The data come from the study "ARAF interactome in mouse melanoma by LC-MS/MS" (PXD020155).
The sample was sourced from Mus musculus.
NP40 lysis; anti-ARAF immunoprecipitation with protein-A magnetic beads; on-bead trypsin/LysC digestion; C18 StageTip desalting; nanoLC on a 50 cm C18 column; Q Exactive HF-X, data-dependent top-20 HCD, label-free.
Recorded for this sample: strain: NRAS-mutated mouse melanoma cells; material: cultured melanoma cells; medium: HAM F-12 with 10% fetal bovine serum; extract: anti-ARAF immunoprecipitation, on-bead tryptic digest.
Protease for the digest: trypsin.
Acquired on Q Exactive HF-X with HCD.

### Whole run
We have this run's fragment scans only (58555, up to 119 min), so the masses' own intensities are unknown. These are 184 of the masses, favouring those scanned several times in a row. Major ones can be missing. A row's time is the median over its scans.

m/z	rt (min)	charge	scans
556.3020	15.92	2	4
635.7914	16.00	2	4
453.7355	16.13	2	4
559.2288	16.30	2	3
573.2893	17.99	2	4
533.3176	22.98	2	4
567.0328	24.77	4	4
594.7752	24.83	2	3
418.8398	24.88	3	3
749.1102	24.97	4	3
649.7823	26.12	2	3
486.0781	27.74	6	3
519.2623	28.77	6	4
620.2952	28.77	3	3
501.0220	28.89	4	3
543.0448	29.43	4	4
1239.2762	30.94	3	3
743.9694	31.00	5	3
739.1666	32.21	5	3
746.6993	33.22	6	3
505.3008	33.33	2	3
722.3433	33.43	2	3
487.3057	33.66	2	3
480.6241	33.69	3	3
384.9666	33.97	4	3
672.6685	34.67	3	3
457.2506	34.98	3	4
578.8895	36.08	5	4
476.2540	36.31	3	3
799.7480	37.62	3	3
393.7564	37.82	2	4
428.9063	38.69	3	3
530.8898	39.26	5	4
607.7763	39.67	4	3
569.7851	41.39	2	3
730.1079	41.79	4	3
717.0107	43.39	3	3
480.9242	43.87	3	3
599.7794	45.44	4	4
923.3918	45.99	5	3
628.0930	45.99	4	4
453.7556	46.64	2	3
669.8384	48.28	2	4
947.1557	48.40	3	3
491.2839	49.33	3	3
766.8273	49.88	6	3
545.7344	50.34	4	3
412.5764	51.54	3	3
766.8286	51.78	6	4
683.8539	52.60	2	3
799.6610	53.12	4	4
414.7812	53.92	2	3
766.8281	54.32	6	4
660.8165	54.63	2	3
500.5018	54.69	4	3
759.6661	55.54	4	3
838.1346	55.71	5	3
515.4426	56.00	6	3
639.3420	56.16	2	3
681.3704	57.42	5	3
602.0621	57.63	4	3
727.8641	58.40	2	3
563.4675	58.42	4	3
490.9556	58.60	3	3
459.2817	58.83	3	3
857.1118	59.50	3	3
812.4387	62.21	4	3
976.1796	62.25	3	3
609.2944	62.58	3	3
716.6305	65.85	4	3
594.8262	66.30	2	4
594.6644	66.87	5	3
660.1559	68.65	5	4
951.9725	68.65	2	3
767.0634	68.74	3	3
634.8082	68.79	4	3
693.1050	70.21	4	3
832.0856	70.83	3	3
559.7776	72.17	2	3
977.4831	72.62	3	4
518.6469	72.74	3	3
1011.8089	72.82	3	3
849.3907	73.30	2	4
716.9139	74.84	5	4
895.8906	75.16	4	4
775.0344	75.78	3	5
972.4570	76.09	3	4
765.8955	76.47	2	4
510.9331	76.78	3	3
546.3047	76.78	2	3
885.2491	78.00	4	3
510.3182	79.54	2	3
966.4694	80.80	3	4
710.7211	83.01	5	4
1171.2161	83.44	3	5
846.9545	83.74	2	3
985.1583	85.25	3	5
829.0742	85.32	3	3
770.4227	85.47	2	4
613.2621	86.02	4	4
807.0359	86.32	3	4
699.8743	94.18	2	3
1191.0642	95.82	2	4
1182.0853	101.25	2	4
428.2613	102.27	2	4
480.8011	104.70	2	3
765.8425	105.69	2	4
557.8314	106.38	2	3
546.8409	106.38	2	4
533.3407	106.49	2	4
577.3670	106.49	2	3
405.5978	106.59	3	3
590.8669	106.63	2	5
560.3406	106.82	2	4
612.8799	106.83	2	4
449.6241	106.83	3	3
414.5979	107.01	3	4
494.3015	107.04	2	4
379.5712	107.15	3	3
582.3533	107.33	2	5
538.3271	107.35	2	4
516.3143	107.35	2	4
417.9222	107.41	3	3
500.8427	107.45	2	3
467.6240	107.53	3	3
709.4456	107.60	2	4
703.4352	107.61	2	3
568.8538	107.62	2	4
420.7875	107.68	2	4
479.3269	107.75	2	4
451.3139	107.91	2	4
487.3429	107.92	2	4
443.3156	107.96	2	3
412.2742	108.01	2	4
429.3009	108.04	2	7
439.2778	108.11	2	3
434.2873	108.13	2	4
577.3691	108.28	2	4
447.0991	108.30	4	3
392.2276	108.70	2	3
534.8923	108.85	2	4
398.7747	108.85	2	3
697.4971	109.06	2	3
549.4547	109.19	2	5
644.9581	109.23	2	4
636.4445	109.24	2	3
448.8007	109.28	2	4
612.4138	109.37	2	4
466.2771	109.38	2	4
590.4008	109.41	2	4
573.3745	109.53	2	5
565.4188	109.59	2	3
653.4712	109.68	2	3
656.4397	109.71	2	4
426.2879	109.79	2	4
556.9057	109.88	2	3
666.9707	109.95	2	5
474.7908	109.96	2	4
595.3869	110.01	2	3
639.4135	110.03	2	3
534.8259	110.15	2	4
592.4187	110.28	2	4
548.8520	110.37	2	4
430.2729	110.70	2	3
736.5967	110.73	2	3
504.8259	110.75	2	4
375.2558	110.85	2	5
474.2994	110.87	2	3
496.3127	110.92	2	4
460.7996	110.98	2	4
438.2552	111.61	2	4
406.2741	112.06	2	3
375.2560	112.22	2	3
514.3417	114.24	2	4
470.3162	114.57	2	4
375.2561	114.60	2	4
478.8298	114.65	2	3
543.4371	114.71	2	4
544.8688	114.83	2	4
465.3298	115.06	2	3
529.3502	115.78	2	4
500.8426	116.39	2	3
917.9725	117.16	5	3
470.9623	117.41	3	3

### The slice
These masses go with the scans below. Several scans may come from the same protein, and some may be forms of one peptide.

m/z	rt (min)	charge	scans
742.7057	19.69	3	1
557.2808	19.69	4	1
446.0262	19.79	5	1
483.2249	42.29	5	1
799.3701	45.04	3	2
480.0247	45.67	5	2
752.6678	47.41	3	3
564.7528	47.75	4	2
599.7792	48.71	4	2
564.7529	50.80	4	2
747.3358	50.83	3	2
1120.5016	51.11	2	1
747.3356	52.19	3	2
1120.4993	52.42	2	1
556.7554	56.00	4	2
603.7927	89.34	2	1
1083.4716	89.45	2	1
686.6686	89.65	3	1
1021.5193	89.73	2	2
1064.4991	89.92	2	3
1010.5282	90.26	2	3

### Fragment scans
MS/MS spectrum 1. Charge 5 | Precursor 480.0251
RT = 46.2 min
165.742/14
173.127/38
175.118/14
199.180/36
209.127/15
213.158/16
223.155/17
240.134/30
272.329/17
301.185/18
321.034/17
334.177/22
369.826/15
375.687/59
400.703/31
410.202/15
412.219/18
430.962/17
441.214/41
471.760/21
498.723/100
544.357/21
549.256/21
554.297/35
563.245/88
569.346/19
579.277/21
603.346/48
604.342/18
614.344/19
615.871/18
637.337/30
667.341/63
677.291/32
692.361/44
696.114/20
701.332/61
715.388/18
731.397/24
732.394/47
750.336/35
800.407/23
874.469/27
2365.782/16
Peak assignments: y5^2 at 334.177, b6^2 at 375.687, b7^2 at 441.214, b8^2 at 498.723, b9^2 at 563.245, y5-CH4SO at 603.346, y5 at 667.341, b11^2 at 677.291
Shortlist: {"RRGHNEMDEPMFTQPLM[Oxidation]YK": "90%"}

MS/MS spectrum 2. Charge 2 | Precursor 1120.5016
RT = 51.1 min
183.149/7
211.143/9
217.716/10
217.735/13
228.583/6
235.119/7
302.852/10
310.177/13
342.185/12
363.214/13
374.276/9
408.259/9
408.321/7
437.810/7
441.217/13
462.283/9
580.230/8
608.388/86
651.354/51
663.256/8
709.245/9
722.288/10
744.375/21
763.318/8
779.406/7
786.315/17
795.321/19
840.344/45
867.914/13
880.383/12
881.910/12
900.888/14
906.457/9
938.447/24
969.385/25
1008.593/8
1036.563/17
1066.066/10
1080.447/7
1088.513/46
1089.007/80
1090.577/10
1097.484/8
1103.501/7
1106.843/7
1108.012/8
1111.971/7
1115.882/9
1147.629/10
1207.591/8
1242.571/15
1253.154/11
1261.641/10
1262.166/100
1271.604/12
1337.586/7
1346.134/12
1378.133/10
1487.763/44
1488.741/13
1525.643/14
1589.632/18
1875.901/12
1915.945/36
Peak assignments: y2 at 310.177, PLM internal at 342.185, y3 at 441.217, y5 at 651.354, b12-H2O^2 at 722.288, y6 at 779.406, b13-H2O^2 at 786.315, b13^2 at 795.321, b7 at 840.344, b8 at 969.385, y10 at 1271.604, b13-CH4SO at 1525.643, b13 at 1589.632
Shortlist: {"RGHNEMDEPM[Oxidation]FTQPLMYK": "90%"}

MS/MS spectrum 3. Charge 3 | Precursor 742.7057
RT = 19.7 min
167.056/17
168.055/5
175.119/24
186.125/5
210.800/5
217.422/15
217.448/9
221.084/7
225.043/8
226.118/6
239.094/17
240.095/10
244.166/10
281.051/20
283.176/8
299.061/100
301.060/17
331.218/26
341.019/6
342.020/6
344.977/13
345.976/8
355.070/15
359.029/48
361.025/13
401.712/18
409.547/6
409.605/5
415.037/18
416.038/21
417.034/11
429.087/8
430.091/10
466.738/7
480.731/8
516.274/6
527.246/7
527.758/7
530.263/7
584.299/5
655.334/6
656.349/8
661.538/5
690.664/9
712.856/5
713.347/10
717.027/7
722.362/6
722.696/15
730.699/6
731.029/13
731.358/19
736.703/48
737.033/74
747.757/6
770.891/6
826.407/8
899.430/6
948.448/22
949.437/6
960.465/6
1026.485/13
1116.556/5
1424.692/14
Peak assignments: y1 at 175.119, y2 at 331.218, y6^2 at 401.712, b8^2 at 480.731, y8^2 at 527.758, b9^2 at 530.263, y9^2 at 584.299, b11^2 at 655.334, y5-H2O at 656.349, b12^2 at 712.856, p-H2O^3 at 736.703, p-NH3^3 at 737.033, y12^2 at 770.891, y7-H2O at 899.430, b16^2 at 948.448, b8 at 960.465, b17^2 at 1026.485, b12 at 1424.692
Shortlist: {"GTFSHRHHVLHDQEVDRR": "90%"}

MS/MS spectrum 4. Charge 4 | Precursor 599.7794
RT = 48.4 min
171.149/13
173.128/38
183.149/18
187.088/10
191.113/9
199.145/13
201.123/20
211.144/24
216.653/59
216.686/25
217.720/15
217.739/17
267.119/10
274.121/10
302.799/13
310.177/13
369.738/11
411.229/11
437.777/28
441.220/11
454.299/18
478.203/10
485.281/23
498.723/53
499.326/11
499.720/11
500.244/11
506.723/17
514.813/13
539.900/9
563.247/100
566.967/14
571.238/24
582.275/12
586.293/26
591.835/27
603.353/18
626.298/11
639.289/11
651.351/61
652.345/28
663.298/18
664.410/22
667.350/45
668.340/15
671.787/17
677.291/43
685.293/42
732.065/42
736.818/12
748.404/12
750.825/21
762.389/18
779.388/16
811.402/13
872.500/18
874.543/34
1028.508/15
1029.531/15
Relative to scan 2, the neutral mass is about 156.10 Da heavier. Recurring here: that scan's y2, y3 and y5.
Peak assignments: y2 at 310.177, y3 at 441.220, b8^2 at 498.723, b13^3 at 539.900, b9^2 at 563.247, y5 at 651.351, b11^2 at 685.293, y6-NH3 at 762.389
Shortlist: {"RRGHNEMDEPM[Oxidation]FTQPLMYK": "55%", "RRGHNEMDEPMFTQPLM[Oxidation]YK": "25%", "RRGHNEM[Oxidation]DEPMFTQPLMYK": "5%"}
Localization is not certain.

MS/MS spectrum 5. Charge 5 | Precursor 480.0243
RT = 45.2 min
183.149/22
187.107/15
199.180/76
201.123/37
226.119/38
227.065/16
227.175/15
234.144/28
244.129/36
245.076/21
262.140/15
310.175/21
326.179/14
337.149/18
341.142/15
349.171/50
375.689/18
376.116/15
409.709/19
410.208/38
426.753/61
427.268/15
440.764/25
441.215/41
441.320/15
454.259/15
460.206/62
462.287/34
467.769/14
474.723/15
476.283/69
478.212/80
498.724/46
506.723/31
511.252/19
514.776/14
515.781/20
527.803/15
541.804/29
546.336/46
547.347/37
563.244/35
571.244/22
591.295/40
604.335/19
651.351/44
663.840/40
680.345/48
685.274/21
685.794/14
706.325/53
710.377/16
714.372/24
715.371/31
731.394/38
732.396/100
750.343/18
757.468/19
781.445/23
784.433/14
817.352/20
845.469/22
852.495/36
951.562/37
The same precursor as scan 1. A modification may sit on another residue here, which would move the fragments between the two sites. Shared peaks include that scan's b6^2, b8^2 and b9^2.
Peak assignments: y2 at 310.175, y5^2 at 326.179, b6^2 at 375.689, y3 at 441.215, b8^2 at 498.724, b9^2 at 563.244, y5 at 651.351
Shortlist: {"RRGHNEMDEPM[Oxidation]FTQPLMYK": "70%", "RRGHNEM[Oxidation]DEPMFTQPLMYK": "20%"}
Localization is not certain.

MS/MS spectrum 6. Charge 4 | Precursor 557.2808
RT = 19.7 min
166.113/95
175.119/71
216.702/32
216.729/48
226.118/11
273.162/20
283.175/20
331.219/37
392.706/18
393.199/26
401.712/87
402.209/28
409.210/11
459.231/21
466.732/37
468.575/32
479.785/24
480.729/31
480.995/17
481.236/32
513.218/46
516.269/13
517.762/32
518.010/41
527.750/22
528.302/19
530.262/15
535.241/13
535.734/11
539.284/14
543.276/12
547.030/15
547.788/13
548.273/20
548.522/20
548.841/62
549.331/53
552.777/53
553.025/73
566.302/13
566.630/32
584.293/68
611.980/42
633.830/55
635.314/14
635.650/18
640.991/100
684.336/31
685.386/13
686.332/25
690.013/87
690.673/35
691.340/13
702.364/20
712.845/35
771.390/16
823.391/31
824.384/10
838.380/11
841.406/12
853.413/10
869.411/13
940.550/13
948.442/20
Same neutral mass as scan 3, in a different charge state and at about the same time. Recurring here: scan 3's b9^2, b12^2, b16^2, y1, y2, y6^2, y8^2 and y9^2.
Peak assignments: y2^2 at 166.113, y1 at 175.119, y4^2 at 273.162, y2 at 331.219, y6-H2O^2 at 392.706, y6-NH3^2 at 393.199, y6^2 at 401.712, y7^2 at 459.231, y11^3 at 468.575, b8^2 at 480.729, y15^4 at 480.995, y16^4 at 517.762, y16^4+i at 518.010, y8^2 at 527.750, b9^2 at 530.262, p-H2O^4 at 552.777, p-NH3^4 at 553.025, y13^3 at 566.302, y9^2 at 584.293, y14^3 at 611.980, y10^2 at 633.830, y15^3 at 640.991, b6 at 686.332, y16^3 at 690.013, y11^2 at 702.364, b12^2 at 712.845, b7 at 823.391, b14^2 at 841.406, b16^2 at 948.442
Shortlist: {"GTFSHRHHVLHDQEVDRR": "99%"}

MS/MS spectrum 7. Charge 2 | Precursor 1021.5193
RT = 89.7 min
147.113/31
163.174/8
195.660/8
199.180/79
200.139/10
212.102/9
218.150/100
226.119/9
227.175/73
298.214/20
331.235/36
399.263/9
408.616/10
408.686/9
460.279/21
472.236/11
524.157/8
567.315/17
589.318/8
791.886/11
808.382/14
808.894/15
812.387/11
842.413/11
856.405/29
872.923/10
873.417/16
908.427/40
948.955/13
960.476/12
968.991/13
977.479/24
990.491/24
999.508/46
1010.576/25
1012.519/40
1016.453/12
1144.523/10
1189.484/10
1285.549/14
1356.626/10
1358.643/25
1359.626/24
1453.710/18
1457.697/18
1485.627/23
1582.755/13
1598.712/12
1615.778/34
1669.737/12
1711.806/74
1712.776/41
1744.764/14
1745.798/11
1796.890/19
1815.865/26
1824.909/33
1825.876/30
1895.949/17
Peak assignments: y1 at 147.113, a2 at 199.180, y2-H2O at 200.139, y2 at 218.150, b2 at 227.175, b3 at 298.214, y3 at 331.235, y4 at 460.279, b6-H2O at 567.315, y5 at 589.318, y14^2 at 808.382, y15^2 at 872.923, y15^2+i at 873.417, y16^2 at 908.427, p-H2O^2 at 1012.519, y8 at 1016.453, y9 at 1144.523, y11 at 1358.643, b13 at 1453.710, y12 at 1457.697, b14 at 1582.755, y14 at 1615.778, b15 at 1711.806, a16 at 1796.890, y16 at 1815.865, b16 at 1824.909, b17 at 1895.949
Shortlist: {"LIAEGTVTLQEFEEEIAK with a sodium ion in place of a proton (+21.982 Da); the site is not settled": "90%"}

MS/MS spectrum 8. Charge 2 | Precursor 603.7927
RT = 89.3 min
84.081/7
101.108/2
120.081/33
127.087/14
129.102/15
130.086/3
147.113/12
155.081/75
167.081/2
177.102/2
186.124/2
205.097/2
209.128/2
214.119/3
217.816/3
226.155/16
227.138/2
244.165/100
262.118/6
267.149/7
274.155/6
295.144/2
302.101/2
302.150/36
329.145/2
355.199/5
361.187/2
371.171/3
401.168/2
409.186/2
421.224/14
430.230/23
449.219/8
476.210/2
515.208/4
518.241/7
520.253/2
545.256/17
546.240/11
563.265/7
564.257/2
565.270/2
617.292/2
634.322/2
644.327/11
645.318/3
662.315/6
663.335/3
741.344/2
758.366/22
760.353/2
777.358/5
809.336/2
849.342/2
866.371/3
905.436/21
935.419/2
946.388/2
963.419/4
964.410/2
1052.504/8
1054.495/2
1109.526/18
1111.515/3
Peak assignments: Imm-K-NH3 at 84.081, Imm-K at 101.108, Imm-F at 120.081, a2 at 127.087, y1-H2O at 129.102, y1-NH3 at 130.086, y1 at 147.113, b2 at 155.081, GF-CO internal at 177.102, NV-CO internal at 186.124, GF internal at 205.097, NV internal at 214.119, y2-H2O at 226.155, y2-NH3 at 227.138, y2 at 244.165, FN internal at 262.118, FF-CO internal at 267.149, a3 at 274.155, FF internal at 295.144, DGE internal at 302.101, b3 at 302.150, NVD internal at 329.145, y3-H2O at 355.199, FNV internal at 361.187, y7-NH3^2 at 371.171, VDGE internal at 401.168, FFN internal at 409.186, a4 at 421.224, y4 at 430.230, b4 at 449.219, FNVD internal at 476.210, y9-NH3^2 at 518.241, y5 at 545.256, b5-NH3 at 546.240, b5 at 563.265, y6 at 644.327, y7-NH3 at 741.344, y7 at 758.366, b7 at 777.358, y8 at 905.436, a9 at 935.419, b9-NH3 at 946.388, b9 at 963.419, y9 at 1052.504, y10 at 1109.526
Shortlist: {"PGFFNVDGEPK": "99%"}

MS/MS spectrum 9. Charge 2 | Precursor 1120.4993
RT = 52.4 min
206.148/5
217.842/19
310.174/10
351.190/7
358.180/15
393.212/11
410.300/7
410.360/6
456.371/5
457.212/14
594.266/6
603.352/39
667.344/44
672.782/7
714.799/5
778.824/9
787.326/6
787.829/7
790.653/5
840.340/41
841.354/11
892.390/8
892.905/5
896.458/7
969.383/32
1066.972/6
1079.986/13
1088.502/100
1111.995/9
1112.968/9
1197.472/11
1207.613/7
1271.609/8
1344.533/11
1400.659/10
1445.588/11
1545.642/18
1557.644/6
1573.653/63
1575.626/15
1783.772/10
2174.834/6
The same precursor as scan 2. A modification may sit on another residue here, which would move the fragments between the two sites. Shared peaks include scan 2's b7, b8, y2 and y10.
Peak assignments: y2 at 310.174, b3 at 351.190, PLM[Oxidation] internal at 358.180, y3-CH4SO at 393.212, y3 at 457.212, b5 at 594.266, y5-CH4SO at 603.352, y5 at 667.344, b11^2 at 672.782, b12-NH3^2 at 714.799, b13-NH3^2 at 778.824, b13^2 at 787.326, b13^2+i at 787.829, b7 at 840.340, b15^2 at 892.390, y7 at 896.458, b8 at 969.383, p-CH4SO^2 at 1088.502, p-NH3^2 at 1111.995, b10 at 1197.472, y10-CH4SO at 1207.613, y10 at 1271.609, b11 at 1344.533, y11 at 1400.659, b12 at 1445.588, a13 at 1545.642, b13 at 1573.653, b15 at 1783.772
Shortlist: {"RGHNEMDEPMFTQPLM[Oxidation]YK": "99%"}

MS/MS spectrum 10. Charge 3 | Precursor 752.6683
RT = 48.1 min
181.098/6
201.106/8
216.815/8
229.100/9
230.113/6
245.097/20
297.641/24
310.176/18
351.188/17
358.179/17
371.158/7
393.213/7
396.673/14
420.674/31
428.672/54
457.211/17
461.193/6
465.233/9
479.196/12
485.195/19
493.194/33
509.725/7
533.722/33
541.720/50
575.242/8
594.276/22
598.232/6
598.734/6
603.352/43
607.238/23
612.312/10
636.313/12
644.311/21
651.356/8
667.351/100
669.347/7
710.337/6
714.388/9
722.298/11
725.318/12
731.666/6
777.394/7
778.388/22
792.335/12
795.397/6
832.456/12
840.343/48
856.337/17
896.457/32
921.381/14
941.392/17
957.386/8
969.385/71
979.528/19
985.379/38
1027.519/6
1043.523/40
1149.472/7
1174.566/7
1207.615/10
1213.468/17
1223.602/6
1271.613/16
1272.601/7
Against scan 2, this peptide measures about 15.99 Da heavier. Recurring here: that scan's y2 and y10. Moved by the same mass: that scan's b7 to 856.337, b8 to 985.379, y3 to 457.211, y5 to 667.351.
Peak assignments: PM-CO internal at 201.106, PM internal at 229.100, TQ internal at 230.113, b5^2 at 297.641, y2 at 310.176, b3 at 351.188, PLM[Oxidation] internal at 358.179, b6^2 at 371.158, y3-CH4SO at 393.213, b7^2 at 428.672, y3 at 457.211, b4 at 465.233, b8^2 at 493.194, b9^2 at 541.720, b5 at 594.276, b10-H2O^2 at 598.232, b10-NH3^2 at 598.734, y5-CH4SO at 603.352, b10^2 at 607.238, y10^2 at 636.313, y5 at 667.351, b12-H2O^2 at 722.298, y6-NH3 at 778.388, b7-CH4SO at 792.335, y7-CH4SO at 832.456, b7 at 856.337, y7 at 896.457, b8-CH4SO at 921.381, a8 at 957.386, y8-CH4SO at 979.528, b8 at 985.379, y8 at 1043.523, b10-CH4SO at 1149.472, y9 at 1174.566, y10-CH4SO at 1207.615, b10 at 1213.468, y10 at 1271.613
Shortlist: {"RGHNEM[Oxidation]DEPMFTQPLM[Oxidation]YK": "98%"}

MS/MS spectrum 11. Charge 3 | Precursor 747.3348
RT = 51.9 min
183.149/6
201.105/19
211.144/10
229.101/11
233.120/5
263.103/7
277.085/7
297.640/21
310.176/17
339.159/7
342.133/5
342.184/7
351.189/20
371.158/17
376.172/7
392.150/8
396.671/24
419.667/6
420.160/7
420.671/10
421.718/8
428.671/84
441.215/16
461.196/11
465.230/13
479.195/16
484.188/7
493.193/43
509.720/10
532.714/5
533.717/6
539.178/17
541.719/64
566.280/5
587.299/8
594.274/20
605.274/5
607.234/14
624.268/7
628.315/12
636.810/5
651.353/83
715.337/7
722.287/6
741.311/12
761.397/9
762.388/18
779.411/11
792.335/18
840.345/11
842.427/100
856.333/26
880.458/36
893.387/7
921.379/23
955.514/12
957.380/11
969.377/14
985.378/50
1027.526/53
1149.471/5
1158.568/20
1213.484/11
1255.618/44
Same neutral mass as scan 9, at another charge. A modification may sit on another residue here, which would move the fragments between the two sites. Shared peaks include scan 9's b3, b5 and y2.
Peak assignments: PL-CO internal at 183.149, PM-CO internal at 201.105, PL internal at 211.144, PM internal at 229.101, b4^2 at 233.120, EM[Oxidation] internal at 277.085, b5^2 at 297.640, y2 at 310.176, PLM internal at 342.184, b3 at 351.189, b6^2 at 371.158, b7-H2O^2 at 419.667, b7-NH3^2 at 420.160, b7^2 at 428.671, y3 at 441.215, b4 at 465.230, b8-H2O^2 at 484.188, b8^2 at 493.193, b9-H2O^2 at 532.714, b9^2 at 541.719, a5 at 566.280, b5 at 594.274, PMFTQ internal at 605.274, b10^2 at 607.234, y10^2 at 628.315, y5 at 651.353, b12-H2O^2 at 722.287, b6 at 741.311, y6-NH3 at 762.388, y6 at 779.411, b7-CH4SO at 792.335, b7 at 856.333, y7 at 880.458, b8-CH4SO at 921.379, a8 at 957.380, b8 at 985.378, y8 at 1027.526, b10-CH4SO at 1149.471, y9 at 1158.568, y10 at 1255.618
Shortlist: {"RGHNEM[Oxidation]DEPMFTQPLMYK": "99%"}

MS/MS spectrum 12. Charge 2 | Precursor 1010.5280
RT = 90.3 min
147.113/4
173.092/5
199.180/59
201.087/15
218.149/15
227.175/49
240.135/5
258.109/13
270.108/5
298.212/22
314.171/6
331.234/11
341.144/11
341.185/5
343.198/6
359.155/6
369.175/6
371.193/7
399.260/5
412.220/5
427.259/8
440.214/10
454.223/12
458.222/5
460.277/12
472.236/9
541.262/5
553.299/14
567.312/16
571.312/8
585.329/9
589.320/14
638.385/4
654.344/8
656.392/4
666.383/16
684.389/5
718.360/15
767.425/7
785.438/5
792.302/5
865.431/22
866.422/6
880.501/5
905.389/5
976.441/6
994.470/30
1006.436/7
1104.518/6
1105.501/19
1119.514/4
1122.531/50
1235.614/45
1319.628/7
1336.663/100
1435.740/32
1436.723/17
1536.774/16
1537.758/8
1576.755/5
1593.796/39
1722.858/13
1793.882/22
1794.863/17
Compared with scan 7, the neutral mass is about 21.98 Da lighter. Shared peaks include scan 7's b2, b3, y1, y2, y3, y4 and y5. Moved by the same mass: that scan's y8 to 994.470, y9 to 1122.531, y11 to 1336.663, y12 to 1435.740, y14 to 1593.796.
Peak assignments: y1 at 147.113, AE-CO internal at 173.092, a2 at 199.180, AE internal at 201.087, y2 at 218.149, b2 at 227.175, QE internal at 258.109, b3 at 298.212, IAE internal at 314.171, y3 at 331.234, TLQ internal at 343.198, AEGT internal at 359.155, LQE internal at 371.193, a4 at 399.260, b4 at 427.259, y4 at 460.277, b6-H2O at 567.312, y5-H2O at 571.312, b6 at 585.329, y5 at 589.320, b7-H2O at 666.383, b7 at 684.389, y6 at 718.360, b8-H2O at 767.425, b8 at 785.438, y7 at 865.431, y8 at 994.470, y9-H2O at 1104.518, y9-NH3 at 1105.501, y9 at 1122.531, y10 at 1235.614, y11-NH3 at 1319.628, y11 at 1336.663, y12 at 1435.740, y13 at 1536.774, y14 at 1593.796, y15 at 1722.858, y16 at 1793.882
Shortlist: {"LIAEGTVTLQEFEEEIAK": "99%"}

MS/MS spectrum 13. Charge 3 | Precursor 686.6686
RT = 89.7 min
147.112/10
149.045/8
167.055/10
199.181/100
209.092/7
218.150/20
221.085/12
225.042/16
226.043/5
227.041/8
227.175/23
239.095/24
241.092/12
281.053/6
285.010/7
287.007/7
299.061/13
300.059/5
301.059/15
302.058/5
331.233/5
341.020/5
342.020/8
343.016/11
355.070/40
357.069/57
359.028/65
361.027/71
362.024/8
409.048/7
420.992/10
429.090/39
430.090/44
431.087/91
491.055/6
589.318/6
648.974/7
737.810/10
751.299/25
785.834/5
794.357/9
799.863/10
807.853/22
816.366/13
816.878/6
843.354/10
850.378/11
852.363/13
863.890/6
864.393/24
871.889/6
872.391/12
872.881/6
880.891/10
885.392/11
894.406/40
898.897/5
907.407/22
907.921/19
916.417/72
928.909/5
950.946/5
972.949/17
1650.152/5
Peak assignments: y1 at 147.112, a2 at 199.181, y2 at 218.150, b2 at 227.175, y3 at 331.233, y5 at 589.318, y17^3 at 648.974, y14-NH3^2 at 807.853, y14^2 at 816.366, y15-H2O^2 at 871.889, y15-NH3^2 at 872.391, y15^2 at 880.891, y16-H2O^2 at 907.407, y16^2 at 916.417, y17^2 at 972.949
Shortlist: {"LIAEGTVTLQEFEEEIAK with a calcium ion in place of two protons (+37.947 Da) (unlocalised)": "40%", "something unlisted": "60%"}

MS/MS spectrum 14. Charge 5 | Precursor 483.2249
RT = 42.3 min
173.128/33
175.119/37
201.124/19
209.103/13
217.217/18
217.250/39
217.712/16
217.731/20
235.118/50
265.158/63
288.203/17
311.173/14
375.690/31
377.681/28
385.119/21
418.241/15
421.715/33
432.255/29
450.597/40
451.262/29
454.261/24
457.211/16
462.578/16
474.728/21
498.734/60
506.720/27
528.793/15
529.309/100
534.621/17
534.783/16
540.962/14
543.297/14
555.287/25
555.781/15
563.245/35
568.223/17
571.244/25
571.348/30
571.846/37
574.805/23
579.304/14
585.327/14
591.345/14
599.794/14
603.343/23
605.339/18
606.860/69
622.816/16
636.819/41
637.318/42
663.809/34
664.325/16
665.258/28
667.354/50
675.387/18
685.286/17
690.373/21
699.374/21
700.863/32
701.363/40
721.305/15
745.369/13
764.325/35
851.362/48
Peak assignments: b5^2 at 311.173, b6^2 at 375.690, y3 at 457.211, b8^2 at 506.720, b9^2 at 571.244, y5 at 667.354, b11^2 at 685.286
Shortlist: {"RRGHNEM[Oxidation]DEPMFTQPLM[Oxidation]YK": "45%", "RRGHNEMDEPM[Oxidation]FTQPLM[Oxidation]YK": "45%"}
Localization is not certain.

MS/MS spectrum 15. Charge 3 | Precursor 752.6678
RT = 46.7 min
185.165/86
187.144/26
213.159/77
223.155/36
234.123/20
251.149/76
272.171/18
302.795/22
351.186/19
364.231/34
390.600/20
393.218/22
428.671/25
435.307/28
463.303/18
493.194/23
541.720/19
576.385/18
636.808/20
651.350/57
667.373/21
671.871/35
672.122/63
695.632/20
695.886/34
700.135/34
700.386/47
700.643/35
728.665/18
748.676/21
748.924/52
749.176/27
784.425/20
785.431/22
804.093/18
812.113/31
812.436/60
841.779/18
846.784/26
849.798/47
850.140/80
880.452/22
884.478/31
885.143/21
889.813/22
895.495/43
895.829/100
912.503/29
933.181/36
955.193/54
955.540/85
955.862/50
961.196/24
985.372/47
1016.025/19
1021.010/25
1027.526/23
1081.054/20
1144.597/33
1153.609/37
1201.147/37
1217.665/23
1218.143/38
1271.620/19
The same precursor as scan 10. A modification may sit on another residue here, which would move the fragments between the two sites. Shared peaks include scan 10's b3, b7^2, b8, b8^2, b9^2 and y10.
Peak assignments: b3 at 351.186, b7^2 at 428.671, b8^2 at 493.194, b9^2 at 541.720, y5 at 651.350, y7 at 880.452, b8 at 985.372, y8 at 1027.526, y10 at 1271.620
Shortlist: {"RGHNEM[Oxidation]DEPM[Oxidation]FTQPLMYK": "90%"}

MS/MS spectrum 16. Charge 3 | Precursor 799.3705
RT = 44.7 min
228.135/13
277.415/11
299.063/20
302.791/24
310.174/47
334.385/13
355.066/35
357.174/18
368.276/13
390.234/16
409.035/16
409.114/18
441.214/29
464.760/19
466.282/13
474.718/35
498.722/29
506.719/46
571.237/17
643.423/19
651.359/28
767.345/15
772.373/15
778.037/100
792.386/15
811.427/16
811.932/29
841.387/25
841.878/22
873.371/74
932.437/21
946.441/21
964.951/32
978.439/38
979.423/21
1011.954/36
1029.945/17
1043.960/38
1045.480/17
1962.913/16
Relative to scan 2, this peptide measures about 156.10 Da heavier. Shared peaks include scan 2's y2 and y3. Moved by the same mass, divided by the ion's charge: scan 2's b13^2 to 873.371 (b14^2 here).
Peak assignments: y2 at 310.174, y3 at 441.214, b8^2 at 506.719, b9^2 at 571.237, p-CH4SO^3 at 778.037, b14^2 at 873.371, b16^2 at 978.439, b17^2 at 1043.960
Shortlist: {"RRGHNEM[Oxidation]DEPMFTQPLMYK": "85%", "RRGHNEMDEPM[Oxidation]FTQPLMYK": "5%"}
Localization is not certain.

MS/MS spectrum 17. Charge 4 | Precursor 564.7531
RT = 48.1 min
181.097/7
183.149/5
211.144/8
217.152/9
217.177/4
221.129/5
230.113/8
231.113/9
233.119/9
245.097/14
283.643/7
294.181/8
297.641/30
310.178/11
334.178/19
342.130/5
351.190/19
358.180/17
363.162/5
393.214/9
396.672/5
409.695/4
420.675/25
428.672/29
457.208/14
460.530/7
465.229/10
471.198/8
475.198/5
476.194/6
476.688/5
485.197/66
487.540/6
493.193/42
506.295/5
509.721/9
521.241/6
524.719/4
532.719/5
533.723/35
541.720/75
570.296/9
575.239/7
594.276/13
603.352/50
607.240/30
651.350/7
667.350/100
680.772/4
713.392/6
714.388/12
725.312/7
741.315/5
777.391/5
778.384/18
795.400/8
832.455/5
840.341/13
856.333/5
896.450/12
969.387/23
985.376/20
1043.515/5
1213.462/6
The same neutral mass as scan 10, at another charge and at about the same time. A modification may sit on another residue here, which would move the fragments between the two sites. The peaks in common include scan 10's b5^2, b10, b10^2, y2, y3, y5, y7 and y8.
Peak assignments: PL-CO internal at 183.149, PL internal at 211.144, TQ internal at 230.113, b4^2 at 233.119, PM[Oxidation] internal at 245.097, b5^2 at 297.641, y2 at 310.178, y5^2 at 334.178, DEP internal at 342.130, b3 at 351.190, PLM[Oxidation] internal at 358.180, b6^2 at 363.162, y3-CH4SO at 393.214, b7^2 at 420.675, y3 at 457.208, b4 at 465.229, b8-H2O^2 at 476.194, b8-NH3^2 at 476.688, b8^2 at 485.197, y4-CH4SO at 506.295, PLM[Oxidation]Y internal at 521.241, b9-H2O^2 at 524.719, b9^2 at 533.723, y4 at 570.296, b5 at 594.276, y5-CH4SO at 603.352, b10^2 at 607.240, y5 at 667.350, b11^2 at 680.772, b6 at 725.312, y6-NH3 at 778.384, y6 at 795.400, y7-CH4SO at 832.455, b7 at 840.341, y7 at 896.450, b8 at 969.387, y8 at 1043.515, b10 at 1213.462
Shortlist: {"RGHNEMDEPM[Oxidation]FTQPLM[Oxidation]YK": "98%"}

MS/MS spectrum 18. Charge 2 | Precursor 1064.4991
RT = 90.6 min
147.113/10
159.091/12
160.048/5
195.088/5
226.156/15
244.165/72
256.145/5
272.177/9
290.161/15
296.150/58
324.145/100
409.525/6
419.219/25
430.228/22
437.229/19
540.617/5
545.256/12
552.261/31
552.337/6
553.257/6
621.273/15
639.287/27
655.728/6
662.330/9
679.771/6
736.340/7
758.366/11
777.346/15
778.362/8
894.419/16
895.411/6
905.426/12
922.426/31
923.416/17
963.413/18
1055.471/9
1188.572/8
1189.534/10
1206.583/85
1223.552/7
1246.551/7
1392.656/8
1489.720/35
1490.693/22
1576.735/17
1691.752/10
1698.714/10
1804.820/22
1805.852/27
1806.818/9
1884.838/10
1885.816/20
Compared with scan 8, the neutral mass is about 921.41 Da heavier. Shared peaks include that scan's y1, y2, y4, y5, y7 and y8. Moved by the same mass: scan 8's b3 to 1223.552 (b10 here), b9 to 1884.838 (b16 here).
Peak assignments: y1 at 147.113, Imm-W at 159.091, y2-H2O at 226.156, y2 at 244.165, a2 at 296.150, b2 at 324.145, b3-H2O at 419.219, y4 at 430.228, b3 at 437.229, y5 at 545.256, b4 at 552.261, b5-H2O at 621.273, b5 at 639.287, PGFFNV internal at 662.330, b6 at 736.340, y7 at 758.366, y16-NH3^2 at 894.419, y8 at 905.426, b7 at 922.426, y11-H2O at 1188.572, y11-NH3 at 1189.534, y11 at 1206.583, b10 at 1223.552, y12 at 1392.656, y13 at 1489.720, y14 at 1576.735, y15 at 1691.752, y16 at 1804.820, b16 at 1884.838
Shortlist: {"HWLDSPWPGFFNVDGEPK": "99%"}

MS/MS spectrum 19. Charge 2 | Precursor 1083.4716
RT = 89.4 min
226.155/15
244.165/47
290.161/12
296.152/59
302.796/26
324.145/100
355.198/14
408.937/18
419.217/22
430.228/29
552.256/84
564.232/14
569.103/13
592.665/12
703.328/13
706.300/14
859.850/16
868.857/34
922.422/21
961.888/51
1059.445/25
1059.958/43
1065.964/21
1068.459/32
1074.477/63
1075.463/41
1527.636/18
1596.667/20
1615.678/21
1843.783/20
Peak assignments: y2-H2O at 226.155, y2 at 244.165, a2 at 296.152, b2 at 324.145, y3-H2O at 355.198, b3-H2O at 419.217, y4 at 430.228, b4 at 552.256, b14-H2O^2 at 859.850, b14^2 at 868.857, b7 at 922.422, b16^2 at 961.888, p-H2O^2 at 1074.477, y13 at 1527.636, y14-H2O at 1596.667
Shortlist: {"HWLDSPWPGFFNVDGEPK + a calcium ion in place of two protons (+37.947 Da) (site open)": "40%", "something unlisted": "60%"}

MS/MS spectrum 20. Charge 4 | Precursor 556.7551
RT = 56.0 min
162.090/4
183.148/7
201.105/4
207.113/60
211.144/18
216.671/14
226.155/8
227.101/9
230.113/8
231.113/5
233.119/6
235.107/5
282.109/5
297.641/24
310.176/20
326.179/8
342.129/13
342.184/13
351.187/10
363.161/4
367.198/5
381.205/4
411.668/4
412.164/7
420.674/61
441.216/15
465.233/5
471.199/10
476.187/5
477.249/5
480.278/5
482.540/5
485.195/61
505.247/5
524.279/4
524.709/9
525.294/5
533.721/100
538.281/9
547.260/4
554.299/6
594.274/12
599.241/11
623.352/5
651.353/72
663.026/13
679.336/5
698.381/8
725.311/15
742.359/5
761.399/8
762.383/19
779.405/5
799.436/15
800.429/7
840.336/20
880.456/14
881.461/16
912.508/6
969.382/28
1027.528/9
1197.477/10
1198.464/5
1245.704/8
Relative to scan 11, this peptide measures about 15.99 Da lighter. Recurring here: scan 11's b5, b5^2, y2, y3, y5, y6, y7 and y8. Moved by the same mass, divided by the ion's charge: scan 11's b6 to 725.311, b6^2 to 363.161, b7 to 840.336, b7^2 to 420.674, b8 to 969.382.
Peak assignments: PL-CO internal at 183.148, PL internal at 211.144, EP internal at 227.101, TQ internal at 230.113, b4^2 at 233.119, b5^2 at 297.641, y2 at 310.176, y5^2 at 326.179, DEP internal at 342.129, PLM internal at 342.184, b3 at 351.187, b6^2 at 363.161, b7-H2O^2 at 411.668, b7-NH3^2 at 412.164, b7^2 at 420.674, y3 at 441.216, b4 at 465.233, b8-H2O^2 at 476.187, b12^3 at 482.540, b8^2 at 485.195, PLMY internal at 505.247, b9^2 at 533.721, y4 at 554.299, b5 at 594.274, b10^2 at 599.241, y5 at 651.353, b6 at 725.311, y6-NH3 at 762.383, y6 at 779.405, b7 at 840.336, y7 at 880.456, b8 at 969.382, y8 at 1027.528, b10 at 1197.477
Shortlist: {"RGHNEMDEPMFTQPLMYK": "99%"}

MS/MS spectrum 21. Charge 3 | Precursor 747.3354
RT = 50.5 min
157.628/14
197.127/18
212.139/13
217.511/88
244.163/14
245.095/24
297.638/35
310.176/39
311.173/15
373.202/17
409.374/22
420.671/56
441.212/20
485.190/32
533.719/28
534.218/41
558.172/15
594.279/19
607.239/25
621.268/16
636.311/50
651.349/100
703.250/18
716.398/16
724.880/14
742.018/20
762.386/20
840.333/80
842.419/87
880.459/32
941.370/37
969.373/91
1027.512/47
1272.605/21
Same neutral mass as scan 9, in a different charge state, but 2 min earlier. A modification may sit on another residue here, which would move the fragments between the two sites. Recurring here: scan 9's b5, b7, b8 and y2.
Peak assignments: PM[Oxidation] internal at 245.095, b5^2 at 297.638, y2 at 310.176, b7^2 at 420.671, y3 at 441.212, b8^2 at 485.190, b9^2 at 533.719, b5 at 594.279, b10^2 at 607.239, PM[Oxidation]FTQ internal at 621.268, y10^2 at 636.311, y5 at 651.349, y6-NH3 at 762.386, b7 at 840.333, y7 at 880.459, b8 at 969.373, y8 at 1027.512
Shortlist: {"RGHNEMDEPM[Oxidation]FTQPLMYK": "99%"}

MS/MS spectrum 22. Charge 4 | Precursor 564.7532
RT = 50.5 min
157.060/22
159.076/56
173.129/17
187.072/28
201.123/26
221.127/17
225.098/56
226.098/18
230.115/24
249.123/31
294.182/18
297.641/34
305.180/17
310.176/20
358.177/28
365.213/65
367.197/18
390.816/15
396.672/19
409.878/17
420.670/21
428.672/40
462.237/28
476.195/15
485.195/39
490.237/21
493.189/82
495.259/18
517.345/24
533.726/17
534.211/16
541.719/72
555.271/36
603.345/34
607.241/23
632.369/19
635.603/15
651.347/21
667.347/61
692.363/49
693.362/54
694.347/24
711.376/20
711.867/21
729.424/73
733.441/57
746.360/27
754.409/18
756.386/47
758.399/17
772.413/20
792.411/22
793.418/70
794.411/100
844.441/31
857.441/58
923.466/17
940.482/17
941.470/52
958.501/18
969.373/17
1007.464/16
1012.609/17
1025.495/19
Same precursor as scan 17, but 2 min later. A modification may sit on another residue here, which would move the fragments between the two sites. Recurring here: scan 17's b5^2, b10^2, y2 and y5.
Peak assignments: b5^2 at 297.641, y2 at 310.176, b7^2 at 428.672, b8^2 at 493.189, b9^2 at 541.719, y5-CH4SO at 603.345, b10^2 at 607.241, y5 at 667.347
Shortlist: {"RGHNEM[Oxidation]DEPMFTQPLM[Oxidation]YK": "65%", "RGHNEMDEPM[Oxidation]FTQPLM[Oxidation]YK": "20%"}
Localization is not certain.

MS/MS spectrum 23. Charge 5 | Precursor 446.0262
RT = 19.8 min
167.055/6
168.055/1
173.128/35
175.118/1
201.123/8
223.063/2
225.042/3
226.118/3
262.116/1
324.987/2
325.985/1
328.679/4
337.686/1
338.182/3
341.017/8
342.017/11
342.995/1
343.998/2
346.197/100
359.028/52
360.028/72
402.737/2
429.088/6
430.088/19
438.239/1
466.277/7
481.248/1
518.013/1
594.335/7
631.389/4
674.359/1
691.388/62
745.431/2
Peak assignments: y1 at 175.118, y5-H2O^2 at 328.679, y5^2 at 337.686, y5 at 674.359
Shortlist: {"GTFSHRHHVLHDQEVDRR": "60%", "something unlisted": "40%"}

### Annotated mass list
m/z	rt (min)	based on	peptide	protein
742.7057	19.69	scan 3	GTFSHRHHVLHDQEVDRR	Ogdhl
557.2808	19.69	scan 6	GTFSHRHHVLHDQEVDRR	Ogdhl
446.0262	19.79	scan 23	GTFSHRHHVLHDQEVDRR (uncertain)	Ogdhl, if the peptide is right
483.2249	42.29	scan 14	RRGHNEM[Oxidation]DEPMFTQPLM[Oxidation]YK (site uncertain)	Ogdhl
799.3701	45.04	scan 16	RRGHNEM[Oxidation]DEPMFTQPLMYK (site uncertain)	Ogdhl
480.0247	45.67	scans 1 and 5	RRGHNEMDEPMFTQPLM[Oxidation]YK	Ogdhl
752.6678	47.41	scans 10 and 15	RGHNEM[Oxidation]DEPMFTQPLM[Oxidation]YK	Ogdhl
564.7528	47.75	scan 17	RGHNEMDEPM[Oxidation]FTQPLM[Oxidation]YK	Ogdhl
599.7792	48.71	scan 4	RRGHNEMDEPM[Oxidation]FTQPLMYK (site uncertain)	Ogdhl
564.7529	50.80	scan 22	RGHNEM[Oxidation]DEPMFTQPLM[Oxidation]YK (site uncertain)	Ogdhl
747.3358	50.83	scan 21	RGHNEMDEPM[Oxidation]FTQPLMYK	Ogdhl
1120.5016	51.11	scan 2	RGHNEMDEPM[Oxidation]FTQPLMYK	Ogdhl
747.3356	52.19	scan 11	RGHNEM[Oxidation]DEPMFTQPLMYK	Ogdhl
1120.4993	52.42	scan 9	RGHNEMDEPMFTQPLM[Oxidation]YK	Ogdhl
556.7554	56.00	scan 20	RGHNEMDEPMFTQPLMYK	Ogdhl
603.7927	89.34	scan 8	PGFFNVDGEPK	Ogdhl
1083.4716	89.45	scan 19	HWLDSPWPGFFNVDGEPK and a calcium ion in place of two protons (+37.947 Da), position not fixed by the fragments (only a guess)	Ogdhl, if the peptide is right
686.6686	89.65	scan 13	LIAEGTVTLQEFEEEIAK with a calcium ion in place of two protons (+37.947 Da); the site is not settled (only a guess)	Ogdhl, if the peptide is right
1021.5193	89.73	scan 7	LIAEGTVTLQEFEEEIAK with a sodium ion in place of a proton (+21.982 Da) (unlocalised)	Ogdhl
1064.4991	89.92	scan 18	HWLDSPWPGFFNVDGEPK	Ogdhl
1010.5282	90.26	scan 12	LIAEGTVTLQEFEEEIAK	Ogdhl

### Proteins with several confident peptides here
- Scans 1, 2, 3, 4, 5, 6, 7, 8, 9, 10, 11, 12, 14, 15, 16, 17, 18, 20, 21 and 22: 6 peptides of 2-oxoglutarate dehydrogenase-like, mitochondrial (Ogdhl, B2RXT3). These scans cover residues 497-515, 531-548, 570-587 and 668-685 of its 1010 residues. Scans 13, 19 and 23 may belong here too.